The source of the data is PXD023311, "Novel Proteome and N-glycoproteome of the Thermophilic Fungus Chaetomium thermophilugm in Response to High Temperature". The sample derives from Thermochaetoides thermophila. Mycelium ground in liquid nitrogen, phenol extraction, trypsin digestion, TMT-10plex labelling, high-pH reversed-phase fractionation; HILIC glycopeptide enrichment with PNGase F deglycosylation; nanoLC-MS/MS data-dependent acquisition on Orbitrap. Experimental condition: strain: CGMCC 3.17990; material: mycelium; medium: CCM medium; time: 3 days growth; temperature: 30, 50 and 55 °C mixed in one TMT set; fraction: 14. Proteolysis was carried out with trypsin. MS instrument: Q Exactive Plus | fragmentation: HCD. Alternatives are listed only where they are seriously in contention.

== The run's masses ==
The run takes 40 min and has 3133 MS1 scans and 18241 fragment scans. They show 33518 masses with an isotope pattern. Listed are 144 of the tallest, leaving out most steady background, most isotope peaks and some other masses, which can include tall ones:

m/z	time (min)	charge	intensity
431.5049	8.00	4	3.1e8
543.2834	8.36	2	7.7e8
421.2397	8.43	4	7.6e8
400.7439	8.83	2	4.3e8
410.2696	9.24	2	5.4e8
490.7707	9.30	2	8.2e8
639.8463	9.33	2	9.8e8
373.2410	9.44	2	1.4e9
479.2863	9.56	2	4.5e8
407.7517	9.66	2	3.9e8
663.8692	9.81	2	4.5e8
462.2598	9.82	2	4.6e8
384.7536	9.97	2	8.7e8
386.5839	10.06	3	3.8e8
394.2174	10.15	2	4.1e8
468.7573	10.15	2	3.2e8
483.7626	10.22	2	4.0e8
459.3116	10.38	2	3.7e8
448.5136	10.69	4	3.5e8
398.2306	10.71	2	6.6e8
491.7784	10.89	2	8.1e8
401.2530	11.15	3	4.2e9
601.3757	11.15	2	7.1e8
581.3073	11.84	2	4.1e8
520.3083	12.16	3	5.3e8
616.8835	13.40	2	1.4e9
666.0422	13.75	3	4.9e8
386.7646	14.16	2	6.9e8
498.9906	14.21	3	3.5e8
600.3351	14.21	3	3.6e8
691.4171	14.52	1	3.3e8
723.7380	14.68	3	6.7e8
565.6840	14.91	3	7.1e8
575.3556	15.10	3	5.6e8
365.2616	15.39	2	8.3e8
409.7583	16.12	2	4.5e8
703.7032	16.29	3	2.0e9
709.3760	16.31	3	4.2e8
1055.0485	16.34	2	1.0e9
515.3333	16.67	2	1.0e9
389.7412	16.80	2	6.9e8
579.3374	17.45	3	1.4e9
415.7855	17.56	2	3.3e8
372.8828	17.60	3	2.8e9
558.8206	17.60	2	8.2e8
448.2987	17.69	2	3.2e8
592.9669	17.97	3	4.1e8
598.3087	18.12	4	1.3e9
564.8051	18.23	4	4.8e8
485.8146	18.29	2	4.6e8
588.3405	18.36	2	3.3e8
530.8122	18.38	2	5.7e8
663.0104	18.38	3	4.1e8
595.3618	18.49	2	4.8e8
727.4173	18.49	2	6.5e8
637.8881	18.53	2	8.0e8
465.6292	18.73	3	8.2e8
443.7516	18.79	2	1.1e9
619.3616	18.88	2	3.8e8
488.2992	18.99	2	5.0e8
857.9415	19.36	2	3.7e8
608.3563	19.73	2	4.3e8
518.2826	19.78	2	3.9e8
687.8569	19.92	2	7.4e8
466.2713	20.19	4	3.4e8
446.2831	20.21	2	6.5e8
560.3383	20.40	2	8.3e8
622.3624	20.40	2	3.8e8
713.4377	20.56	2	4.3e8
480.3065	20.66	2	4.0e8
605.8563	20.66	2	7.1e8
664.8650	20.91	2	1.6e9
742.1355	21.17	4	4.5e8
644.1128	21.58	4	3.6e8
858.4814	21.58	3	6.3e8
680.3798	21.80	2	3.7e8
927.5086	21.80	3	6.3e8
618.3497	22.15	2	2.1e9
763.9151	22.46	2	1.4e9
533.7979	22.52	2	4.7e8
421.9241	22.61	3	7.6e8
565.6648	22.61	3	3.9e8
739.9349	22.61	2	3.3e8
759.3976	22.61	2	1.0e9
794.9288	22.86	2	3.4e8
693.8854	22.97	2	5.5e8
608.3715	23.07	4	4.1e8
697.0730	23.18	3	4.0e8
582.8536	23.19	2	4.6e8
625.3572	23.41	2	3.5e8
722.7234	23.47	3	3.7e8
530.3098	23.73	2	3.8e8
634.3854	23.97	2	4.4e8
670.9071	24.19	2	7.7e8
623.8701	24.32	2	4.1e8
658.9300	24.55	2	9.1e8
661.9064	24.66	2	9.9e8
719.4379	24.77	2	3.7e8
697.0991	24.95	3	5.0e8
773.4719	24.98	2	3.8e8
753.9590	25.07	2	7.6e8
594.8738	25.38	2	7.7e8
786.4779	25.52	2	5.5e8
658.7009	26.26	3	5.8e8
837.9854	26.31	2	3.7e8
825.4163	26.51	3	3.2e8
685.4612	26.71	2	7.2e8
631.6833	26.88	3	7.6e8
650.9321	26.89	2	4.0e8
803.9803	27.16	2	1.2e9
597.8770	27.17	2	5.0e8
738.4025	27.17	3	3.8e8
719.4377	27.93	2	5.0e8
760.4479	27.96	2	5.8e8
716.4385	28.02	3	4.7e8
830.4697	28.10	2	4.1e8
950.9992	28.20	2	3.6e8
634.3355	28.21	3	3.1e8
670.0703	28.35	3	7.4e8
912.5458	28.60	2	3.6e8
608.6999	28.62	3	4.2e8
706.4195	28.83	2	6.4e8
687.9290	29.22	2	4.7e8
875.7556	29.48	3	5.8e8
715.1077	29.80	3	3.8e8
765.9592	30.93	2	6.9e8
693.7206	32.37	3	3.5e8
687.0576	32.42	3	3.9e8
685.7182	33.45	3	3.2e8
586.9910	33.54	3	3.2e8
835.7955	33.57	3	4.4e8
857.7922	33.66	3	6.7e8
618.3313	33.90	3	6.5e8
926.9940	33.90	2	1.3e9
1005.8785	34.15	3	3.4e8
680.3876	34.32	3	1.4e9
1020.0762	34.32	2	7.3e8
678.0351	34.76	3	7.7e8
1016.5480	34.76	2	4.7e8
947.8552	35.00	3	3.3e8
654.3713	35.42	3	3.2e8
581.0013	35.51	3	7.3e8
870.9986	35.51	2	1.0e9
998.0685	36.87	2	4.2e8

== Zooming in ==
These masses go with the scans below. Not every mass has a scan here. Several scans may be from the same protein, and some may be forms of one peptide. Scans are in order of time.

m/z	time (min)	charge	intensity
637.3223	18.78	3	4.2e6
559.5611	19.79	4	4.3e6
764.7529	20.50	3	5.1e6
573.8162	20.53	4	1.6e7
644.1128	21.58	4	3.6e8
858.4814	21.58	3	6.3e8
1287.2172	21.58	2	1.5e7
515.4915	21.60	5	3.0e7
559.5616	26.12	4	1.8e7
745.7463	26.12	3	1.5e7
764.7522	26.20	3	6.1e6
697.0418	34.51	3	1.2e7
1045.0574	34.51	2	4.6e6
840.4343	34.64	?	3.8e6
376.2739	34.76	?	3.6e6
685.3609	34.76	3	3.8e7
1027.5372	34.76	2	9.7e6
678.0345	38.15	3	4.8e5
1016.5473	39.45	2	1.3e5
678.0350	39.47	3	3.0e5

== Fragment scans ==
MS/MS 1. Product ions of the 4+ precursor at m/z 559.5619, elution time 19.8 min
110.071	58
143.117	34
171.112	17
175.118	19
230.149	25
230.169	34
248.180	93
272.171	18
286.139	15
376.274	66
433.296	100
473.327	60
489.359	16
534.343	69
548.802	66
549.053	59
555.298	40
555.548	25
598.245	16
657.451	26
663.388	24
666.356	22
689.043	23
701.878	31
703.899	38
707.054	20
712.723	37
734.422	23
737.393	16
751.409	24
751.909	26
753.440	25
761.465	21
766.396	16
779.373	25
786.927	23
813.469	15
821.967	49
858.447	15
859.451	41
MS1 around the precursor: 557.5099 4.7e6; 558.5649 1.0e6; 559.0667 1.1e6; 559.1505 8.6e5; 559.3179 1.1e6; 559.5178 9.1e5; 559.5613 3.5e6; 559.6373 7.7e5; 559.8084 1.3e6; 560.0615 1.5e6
Candidate: (tmt)-VADVAHHITAWAAETGK(tmt) (confidence 90%)
From: Meiotic expression up-regulated protein 6 PH domain-containing protein (CTHT_0073550, G0SHV9, Chaetomium thermophilum)
Fragment assignments:
m/z 110.071: H immonium
m/z 230.169: cleaved tag
m/z 286.139: internal ADV
m/z 376.274: y1+
m/z 433.296: y2+
m/z 534.343: y3+
m/z 663.388: y4+
m/z 734.422: y5+
m/z 751.409: b12++
m/z 751.909: b12++ M+1
m/z 786.927: b13++

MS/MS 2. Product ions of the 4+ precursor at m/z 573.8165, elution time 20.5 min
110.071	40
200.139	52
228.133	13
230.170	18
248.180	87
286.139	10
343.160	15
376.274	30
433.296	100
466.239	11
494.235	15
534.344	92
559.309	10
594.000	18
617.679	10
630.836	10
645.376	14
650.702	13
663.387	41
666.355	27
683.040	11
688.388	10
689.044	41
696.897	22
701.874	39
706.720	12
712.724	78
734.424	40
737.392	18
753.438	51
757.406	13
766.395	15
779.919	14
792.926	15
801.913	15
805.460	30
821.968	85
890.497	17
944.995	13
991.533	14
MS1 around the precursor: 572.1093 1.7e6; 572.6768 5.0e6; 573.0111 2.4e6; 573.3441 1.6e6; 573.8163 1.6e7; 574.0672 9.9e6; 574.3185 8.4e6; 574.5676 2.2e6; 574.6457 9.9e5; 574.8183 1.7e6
Candidate: (tmt)-VADVAH(cam)HITAWAAETGK(tmt) (confidence 15%) or (tmt)-VADVAHH(cam)ITAWAAETGK(tmt) (confidence 15%) or another sequence or form (confidence 70%)
The doubt is over which residue is modified.
From: Meiotic expression up-regulated protein 6 PH domain-containing protein (CTHT_0073550, G0SHV9, Chaetomium thermophilum), if the peptide is right
Fragment assignments for the leading candidate:
m/z 110.071: H immonium
m/z 230.170: cleaved tag
m/z 286.139: internal ADV
m/z 376.274: y1+
m/z 433.296: y2+
m/z 534.344: y3+
m/z 645.376: y4-H2O+
m/z 663.387: y4+
m/z 734.424: y5+
m/z 779.919: b12++
m/z 805.460: y6+
m/z 991.533: y7+

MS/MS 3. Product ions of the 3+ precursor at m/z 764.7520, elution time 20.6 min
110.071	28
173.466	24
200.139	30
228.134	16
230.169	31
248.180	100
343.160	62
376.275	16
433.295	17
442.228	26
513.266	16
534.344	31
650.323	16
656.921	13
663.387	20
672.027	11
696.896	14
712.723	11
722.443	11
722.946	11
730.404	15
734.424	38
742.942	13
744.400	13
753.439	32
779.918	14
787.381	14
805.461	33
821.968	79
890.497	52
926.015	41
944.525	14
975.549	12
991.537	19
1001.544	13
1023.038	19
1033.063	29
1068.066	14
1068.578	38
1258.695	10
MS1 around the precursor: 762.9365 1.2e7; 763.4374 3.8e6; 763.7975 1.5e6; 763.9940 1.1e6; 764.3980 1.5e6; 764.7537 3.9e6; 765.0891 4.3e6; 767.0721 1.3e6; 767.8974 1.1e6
Candidate: (tmt)-VADVAH(cam)HITAWAAETGK(tmt) (confidence 15%) or (tmt)-VADVAHH(cam)ITAWAAETGK(tmt) (confidence 15%) or another sequence or form (confidence 70%)
The doubt is over which residue is modified.
From: Meiotic expression up-regulated protein 6 PH domain-containing protein (CTHT_0073550, G0SHV9, Chaetomium thermophilum), if the peptide is right
Fragment assignments for the leading candidate:
m/z 110.071: H immonium
m/z 230.169: cleaved tag
m/z 376.275: y1+
m/z 433.295: y2+
m/z 534.344: y3+
m/z 663.387: y4+
m/z 734.424: y5+
m/z 744.400: b11++
m/z 779.918: b12++
m/z 805.461: y6+
m/z 991.537: y7+
m/z 1258.695: y10-H2O+

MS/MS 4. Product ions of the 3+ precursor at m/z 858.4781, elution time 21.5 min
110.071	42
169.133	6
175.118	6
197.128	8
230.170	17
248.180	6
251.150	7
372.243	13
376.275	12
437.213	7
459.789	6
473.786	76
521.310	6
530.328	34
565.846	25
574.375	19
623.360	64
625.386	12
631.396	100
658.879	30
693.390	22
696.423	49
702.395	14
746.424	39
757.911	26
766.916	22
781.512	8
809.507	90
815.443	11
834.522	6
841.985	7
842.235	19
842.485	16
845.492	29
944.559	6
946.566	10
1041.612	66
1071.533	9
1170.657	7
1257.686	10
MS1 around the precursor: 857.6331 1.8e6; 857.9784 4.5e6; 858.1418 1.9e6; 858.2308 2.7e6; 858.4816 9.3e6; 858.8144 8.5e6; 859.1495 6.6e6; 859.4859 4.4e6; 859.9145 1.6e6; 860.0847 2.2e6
Candidate: (tmt)-AAPVGAIHLADASEPVVDGPTK(tmt) (confidence 99%)
From: Meiotic expression up-regulated protein 6 PH domain-containing protein (CTHT_0073550, G0SHV9, Chaetomium thermophilum)
Fragment assignments:
m/z 110.071: H immonium
m/z 169.133: internal PV-CO
m/z 197.128: internal PV
m/z 230.170: cleaved tag
m/z 251.150: internal IH
m/z 372.243: b2+
m/z 376.275: y1+
m/z 437.213: internal HLAD
m/z 473.786: b8++
m/z 521.310: y8++
m/z 530.328: b9++
m/z 565.846: b10++
m/z 574.375: y3+
m/z 623.360: b11++
m/z 625.386: b5+
m/z 631.396: y4+
m/z 658.879: b12++
m/z 693.390: b13-H2O++
m/z 696.423: b6+
m/z 702.395: b13++
m/z 746.424: y5+
m/z 766.916: b14++
m/z 781.512: a7+
m/z 809.507: b7+
m/z 815.443: b15++
m/z 845.492: y6+
m/z 944.559: y7+
m/z 946.566: b8+
m/z 1041.612: y8+
m/z 1170.657: y9+
m/z 1257.686: y10+

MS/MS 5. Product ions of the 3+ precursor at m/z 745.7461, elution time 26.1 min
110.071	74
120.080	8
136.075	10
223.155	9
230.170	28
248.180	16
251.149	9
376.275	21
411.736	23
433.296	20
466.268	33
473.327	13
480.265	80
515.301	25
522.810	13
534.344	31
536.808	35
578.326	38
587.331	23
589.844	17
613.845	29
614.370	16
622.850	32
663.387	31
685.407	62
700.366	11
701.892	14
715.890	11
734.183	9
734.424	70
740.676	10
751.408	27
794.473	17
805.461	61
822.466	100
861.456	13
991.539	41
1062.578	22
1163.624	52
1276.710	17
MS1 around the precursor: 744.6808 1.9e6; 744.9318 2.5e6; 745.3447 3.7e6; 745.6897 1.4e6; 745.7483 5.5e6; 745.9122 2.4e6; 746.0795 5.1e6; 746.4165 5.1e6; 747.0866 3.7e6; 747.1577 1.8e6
The same neutral mass as scan 1, in a different charge state, but 6 min later. Shared peaks include that scan's b12++, y1+, y2+, y3+, y4+ and y5+.
Candidate: (tmt)-VADVAHHITAWAAETGK(tmt) (confidence 99%)
From: Meiotic expression up-regulated protein 6 PH domain-containing protein (CTHT_0073550, G0SHV9, Chaetomium thermophilum)
Fragment assignments:
m/z 110.071: H immonium
m/z 223.155: internal HI-CO
m/z 230.170: cleaved tag
m/z 251.149: internal HI
m/z 376.275: y1+
m/z 411.736: b6++
m/z 433.296: y2+
m/z 480.265: b7++
m/z 515.301: b3+
m/z 534.344: y3+
m/z 536.808: b8++
m/z 578.326: b9-H2O++
m/z 587.331: b9++
m/z 613.845: b10-H2O++
m/z 614.370: b4+
m/z 622.850: b10++
m/z 663.387: y4+
m/z 685.407: b5+
m/z 715.890: b11++
m/z 734.424: y5+
m/z 751.408: b12++
m/z 794.473: a6+
m/z 805.461: y6+
m/z 822.466: b6+
m/z 991.539: y7+
m/z 1062.578: y8+
m/z 1163.624: y9+
m/z 1276.710: y10+

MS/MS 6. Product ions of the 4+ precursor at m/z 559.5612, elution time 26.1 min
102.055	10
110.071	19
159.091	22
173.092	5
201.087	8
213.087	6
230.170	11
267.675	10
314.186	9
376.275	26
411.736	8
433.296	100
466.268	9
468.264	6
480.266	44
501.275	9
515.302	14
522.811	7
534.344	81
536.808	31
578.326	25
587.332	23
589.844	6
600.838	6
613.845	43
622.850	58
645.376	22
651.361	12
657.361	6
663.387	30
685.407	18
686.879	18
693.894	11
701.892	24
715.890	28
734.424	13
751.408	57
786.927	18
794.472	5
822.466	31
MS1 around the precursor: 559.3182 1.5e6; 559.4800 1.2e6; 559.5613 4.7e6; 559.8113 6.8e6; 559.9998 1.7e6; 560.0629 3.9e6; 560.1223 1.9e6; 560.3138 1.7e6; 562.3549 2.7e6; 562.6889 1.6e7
Same neutral mass as scan 5, in a different charge state and at about the same time. Shared peaks include that scan's b10++, b11++, b12++, y1+, y2+, y3+, y4+ and y5+.
Candidate: (tmt)-VADVAHHITAWAAETGK(tmt) (confidence 99%)
From: Meiotic expression up-regulated protein 6 PH domain-containing protein (CTHT_0073550, G0SHV9, Chaetomium thermophilum)
Fragment assignments:
m/z 102.055: E immonium
m/z 110.071: H immonium
m/z 159.091: W immonium
m/z 173.092: internal TA
m/z 201.087: internal AE
m/z 230.170: cleaved tag
m/z 267.675: y3++
m/z 376.275: y1+
m/z 411.736: b6++
m/z 433.296: y2+
m/z 480.266: b7++
m/z 501.275: b12+++
m/z 515.302: b3+
m/z 534.344: y3+
m/z 536.808: b8++
m/z 578.326: b9-H2O++
m/z 587.332: b9++
m/z 613.845: b10-H2O++
m/z 622.850: b10++
m/z 645.376: y4-H2O+
m/z 663.387: y4+
m/z 685.407: b5+
m/z 715.890: b11++
m/z 734.424: y5+
m/z 751.408: b12++
m/z 786.927: b13++
m/z 794.472: a6+
m/z 822.466: b6+

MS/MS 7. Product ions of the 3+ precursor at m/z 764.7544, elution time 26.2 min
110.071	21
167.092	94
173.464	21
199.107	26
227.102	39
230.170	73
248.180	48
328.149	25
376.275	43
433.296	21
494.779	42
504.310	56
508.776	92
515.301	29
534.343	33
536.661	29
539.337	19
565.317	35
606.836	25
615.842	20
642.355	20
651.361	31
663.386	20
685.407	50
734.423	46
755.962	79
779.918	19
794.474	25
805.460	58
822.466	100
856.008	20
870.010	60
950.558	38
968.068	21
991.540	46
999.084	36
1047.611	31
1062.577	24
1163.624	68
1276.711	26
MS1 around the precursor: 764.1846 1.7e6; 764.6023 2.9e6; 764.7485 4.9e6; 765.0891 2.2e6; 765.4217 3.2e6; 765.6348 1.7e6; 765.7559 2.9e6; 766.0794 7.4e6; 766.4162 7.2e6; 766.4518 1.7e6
Relative to scan 1, the neutral mass is about 57.02 Da heavier. Recurring here: that scan's y1+, y2+, y3+, y4+ and y5+. Shifted by that mass, divided by the ion's charge: scan 1's b12++ to 779.918.
Candidate: (tmt)-VADVAHH(cam)ITAWAAETGK(tmt) (confidence 90%)
From: Meiotic expression up-regulated protein 6 PH domain-containing protein (CTHT_0073550, G0SHV9, Chaetomium thermophilum)
Fragment assignments:
m/z 110.071: H immonium
m/z 230.170: cleaved tag
m/z 376.275: y1+
m/z 433.296: y2+
m/z 508.776: b7++
m/z 515.301: b3+
m/z 534.343: y3+
m/z 565.317: b8++
m/z 606.836: b9-H2O++
m/z 615.842: b9++
m/z 642.355: b10-H2O++
m/z 651.361: b10++
m/z 663.386: y4+
m/z 685.407: b5+
m/z 734.423: y5+
m/z 779.918: b12++
m/z 794.474: a6+
m/z 805.460: y6+
m/z 822.466: b6+
m/z 991.540: y7+
m/z 1062.577: y8+
m/z 1163.624: y9+
m/z 1276.711: y10+

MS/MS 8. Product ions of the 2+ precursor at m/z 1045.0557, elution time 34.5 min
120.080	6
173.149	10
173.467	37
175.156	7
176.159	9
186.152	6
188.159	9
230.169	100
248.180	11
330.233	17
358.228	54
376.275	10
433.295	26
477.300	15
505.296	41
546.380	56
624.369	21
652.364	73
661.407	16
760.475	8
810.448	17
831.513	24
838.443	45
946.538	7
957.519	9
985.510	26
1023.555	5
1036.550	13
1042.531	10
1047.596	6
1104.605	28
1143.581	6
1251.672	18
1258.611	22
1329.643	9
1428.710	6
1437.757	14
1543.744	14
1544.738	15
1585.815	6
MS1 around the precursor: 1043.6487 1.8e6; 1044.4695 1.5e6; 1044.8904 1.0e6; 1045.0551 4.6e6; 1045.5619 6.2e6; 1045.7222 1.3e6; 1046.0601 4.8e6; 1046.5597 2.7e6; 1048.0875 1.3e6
Candidate: unassigned

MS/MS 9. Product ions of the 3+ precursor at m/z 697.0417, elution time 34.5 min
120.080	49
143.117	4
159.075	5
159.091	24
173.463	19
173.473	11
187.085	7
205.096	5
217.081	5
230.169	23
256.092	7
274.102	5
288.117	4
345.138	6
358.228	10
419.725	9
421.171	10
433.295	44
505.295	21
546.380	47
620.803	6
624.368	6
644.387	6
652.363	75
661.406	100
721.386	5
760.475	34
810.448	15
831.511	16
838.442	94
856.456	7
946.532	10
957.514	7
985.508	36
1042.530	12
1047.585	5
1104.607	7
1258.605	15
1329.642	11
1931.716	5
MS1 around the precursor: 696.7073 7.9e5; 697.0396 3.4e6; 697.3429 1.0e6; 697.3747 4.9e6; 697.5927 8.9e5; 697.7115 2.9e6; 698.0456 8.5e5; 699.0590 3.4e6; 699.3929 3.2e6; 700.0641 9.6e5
Candidate: unidentified

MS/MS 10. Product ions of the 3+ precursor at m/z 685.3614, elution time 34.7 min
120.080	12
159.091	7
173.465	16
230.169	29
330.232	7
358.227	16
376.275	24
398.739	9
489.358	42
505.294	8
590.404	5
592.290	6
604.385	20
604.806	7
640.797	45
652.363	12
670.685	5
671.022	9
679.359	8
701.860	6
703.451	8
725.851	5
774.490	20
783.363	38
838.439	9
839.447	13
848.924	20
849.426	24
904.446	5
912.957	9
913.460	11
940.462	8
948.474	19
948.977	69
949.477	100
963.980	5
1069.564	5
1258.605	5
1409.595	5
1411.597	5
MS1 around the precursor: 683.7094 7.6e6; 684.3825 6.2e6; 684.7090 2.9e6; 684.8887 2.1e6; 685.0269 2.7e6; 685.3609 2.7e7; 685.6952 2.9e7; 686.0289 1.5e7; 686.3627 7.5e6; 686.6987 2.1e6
Candidate: (tmt)-QFFWFGTDAVDLK(tmt), carrying a sodium ion in place of a proton (+21.982 Da) at an undetermined site (confidence 90%)
From: Meiotic expression up-regulated protein 6 PH domain-containing protein (CTHT_0073550, G0SHV9, Chaetomium thermophilum)
Fragment assignments:
m/z 120.080: F immonium
m/z 159.091: W immonium
m/z 230.169: cleaved tag
m/z 330.232: a1+
m/z 358.227: b1+
m/z 376.275: y1+
m/z 489.358: y2+
m/z 505.294: b2+
m/z 604.385: y3+
m/z 652.363: b3+
m/z 679.359: prec-H2O+++
m/z 701.860: y10++
m/z 703.451: y4+
m/z 774.490: y5+
m/z 838.439: b4+
m/z 848.924: y12++
m/z 849.426: y12++ M+1
m/z 1069.564: y8+

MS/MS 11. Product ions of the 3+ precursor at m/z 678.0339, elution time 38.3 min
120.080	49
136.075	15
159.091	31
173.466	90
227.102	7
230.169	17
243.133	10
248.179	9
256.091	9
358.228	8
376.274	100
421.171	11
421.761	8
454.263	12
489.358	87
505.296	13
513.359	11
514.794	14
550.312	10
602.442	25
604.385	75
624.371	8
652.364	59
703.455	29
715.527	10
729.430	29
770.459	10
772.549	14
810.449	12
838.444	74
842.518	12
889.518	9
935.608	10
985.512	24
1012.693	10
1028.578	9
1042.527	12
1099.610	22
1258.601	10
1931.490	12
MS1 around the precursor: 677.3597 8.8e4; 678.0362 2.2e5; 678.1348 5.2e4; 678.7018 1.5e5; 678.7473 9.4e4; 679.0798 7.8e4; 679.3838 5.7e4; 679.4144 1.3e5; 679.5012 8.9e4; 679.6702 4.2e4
Relative to scan 10, the neutral mass is about 21.98 Da lighter. Shared peaks include that scan's b1+, b2+, b3+, b4+, y1+, y2+, y3+ and y4+.
Candidate: (tmt)-QFFWFGTDAVDLK(tmt) (confidence 99%)
From: Meiotic expression up-regulated protein 6 PH domain-containing protein (CTHT_0073550, G0SHV9, Chaetomium thermophilum)
Fragment assignments:
m/z 120.080: F immonium
m/z 159.091: W immonium
m/z 230.169: cleaved tag
m/z 358.228: b1+
m/z 376.274: y1+
m/z 421.171: internal FGTD
m/z 489.358: y2+
m/z 505.296: b2+
m/z 604.385: y3+
m/z 624.371: a3+
m/z 652.364: b3+
m/z 703.455: y4+
m/z 810.449: a4+
m/z 838.444: b4+
m/z 889.518: y6+
m/z 985.512: b5+
m/z 1042.527: b6+
m/z 1258.601: b8+

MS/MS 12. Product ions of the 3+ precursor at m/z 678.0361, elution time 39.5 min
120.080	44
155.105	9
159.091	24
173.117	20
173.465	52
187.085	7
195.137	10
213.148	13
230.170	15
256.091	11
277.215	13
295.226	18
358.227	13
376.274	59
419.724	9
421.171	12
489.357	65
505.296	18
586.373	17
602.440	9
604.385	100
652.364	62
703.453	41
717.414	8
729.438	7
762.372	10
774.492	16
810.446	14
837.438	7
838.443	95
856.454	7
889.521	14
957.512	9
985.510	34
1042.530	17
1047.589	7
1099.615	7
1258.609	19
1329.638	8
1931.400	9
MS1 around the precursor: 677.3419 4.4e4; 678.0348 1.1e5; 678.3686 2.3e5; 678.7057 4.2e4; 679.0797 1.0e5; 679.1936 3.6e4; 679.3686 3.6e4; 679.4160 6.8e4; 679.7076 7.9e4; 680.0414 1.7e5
The same precursor as scan 11. The peaks in common include that scan's b5+, b6+, b8+, y1+, y2+, y3+, y4+ and y6+.
Candidate: (tmt)-QFFWFGTDAVDLK(tmt) (confidence 99%)
From: Meiotic expression up-regulated protein 6 PH domain-containing protein (CTHT_0073550, G0SHV9, Chaetomium thermophilum)
Fragment assignments:
m/z 120.080: F immonium
m/z 159.091: W immonium
m/z 230.170: cleaved tag
m/z 358.227: b1+
m/z 376.274: y1+
m/z 421.171: internal FGTD
m/z 489.357: y2+
m/z 505.296: b2+
m/z 586.373: y3-H2O+
m/z 604.385: y3+
m/z 652.364: b3+
m/z 703.453: y4+
m/z 774.492: y5+
m/z 810.446: a4+
m/z 838.443: b4+
m/z 889.521: y6+
m/z 957.512: a5+
m/z 985.510: b5+
m/z 1042.530: b6+
m/z 1047.589: y8+
m/z 1258.609: b8+
m/z 1329.638: b9+

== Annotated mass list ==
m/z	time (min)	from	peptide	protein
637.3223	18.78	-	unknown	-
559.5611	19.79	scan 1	(tmt)-VADVAHHITAWAAETGK(tmt)	Meiotic expression up-regulated protein 6 PH domain-containing protein (G0SHV9)
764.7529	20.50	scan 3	(tmt)-VADVAH(cam)HITAWAAETGK(tmt) (only a guess)	Meiotic expression up-regulated protein 6 PH domain-containing protein (G0SHV9), if the peptide is right
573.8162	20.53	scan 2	(tmt)-VADVAH(cam)HITAWAAETGK(tmt) (only a guess)	Meiotic expression up-regulated protein 6 PH domain-containing protein (G0SHV9), if the peptide is right
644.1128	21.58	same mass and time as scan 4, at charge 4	(tmt)-AAPVGAIHLADASEPVVDGPTK(tmt)	Meiotic expression up-regulated protein 6 PH domain-containing protein (G0SHV9)
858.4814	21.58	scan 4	(tmt)-AAPVGAIHLADASEPVVDGPTK(tmt)	Meiotic expression up-regulated protein 6 PH domain-containing protein (G0SHV9)
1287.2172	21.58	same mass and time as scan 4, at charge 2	(tmt)-AAPVGAIHLADASEPVVDGPTK(tmt)	Meiotic expression up-regulated protein 6 PH domain-containing protein (G0SHV9)
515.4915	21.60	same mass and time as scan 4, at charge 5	(tmt)-AAPVGAIHLADASEPVVDGPTK(tmt)	Meiotic expression up-regulated protein 6 PH domain-containing protein (G0SHV9)
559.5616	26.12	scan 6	(tmt)-VADVAHHITAWAAETGK(tmt)	Meiotic expression up-regulated protein 6 PH domain-containing protein (G0SHV9)
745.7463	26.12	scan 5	(tmt)-VADVAHHITAWAAETGK(tmt)	Meiotic expression up-regulated protein 6 PH domain-containing protein (G0SHV9)
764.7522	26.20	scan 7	(tmt)-VADVAHH(cam)ITAWAAETGK(tmt)	Meiotic expression up-regulated protein 6 PH domain-containing protein (G0SHV9)
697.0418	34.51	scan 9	unknown	-
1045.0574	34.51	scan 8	unknown	-
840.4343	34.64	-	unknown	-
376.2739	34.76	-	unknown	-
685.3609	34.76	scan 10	(tmt)-QFFWFGTDAVDLK(tmt) and a sodium ion in place of a proton (+21.982 Da), position not fixed by the fragments	Meiotic expression up-regulated protein 6 PH domain-containing protein (G0SHV9)
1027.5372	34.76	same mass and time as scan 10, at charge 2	(tmt)-QFFWFGTDAVDLK(tmt) + a sodium ion in place of a proton (+21.982 Da) (site open)	Meiotic expression up-regulated protein 6 PH domain-containing protein (G0SHV9)
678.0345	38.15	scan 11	(tmt)-QFFWFGTDAVDLK(tmt)	Meiotic expression up-regulated protein 6 PH domain-containing protein (G0SHV9)
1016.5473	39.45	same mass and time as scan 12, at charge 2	(tmt)-QFFWFGTDAVDLK(tmt)	Meiotic expression up-regulated protein 6 PH domain-containing protein (G0SHV9)
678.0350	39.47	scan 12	(tmt)-QFFWFGTDAVDLK(tmt)	Meiotic expression up-regulated protein 6 PH domain-containing protein (G0SHV9)

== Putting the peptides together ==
- Scans 1, 4, 5, 6, 7, 10, 11 and 12: 3 peptides of Meiotic expression up-regulated protein 6 PH domain-containing protein (CTHT_0073550, G0SHV9, Chaetomium thermophilum). These scans cover residues 96-108, 118-134 and 146-167 of its 578 residues. Scans 2 and 3 may belong here too.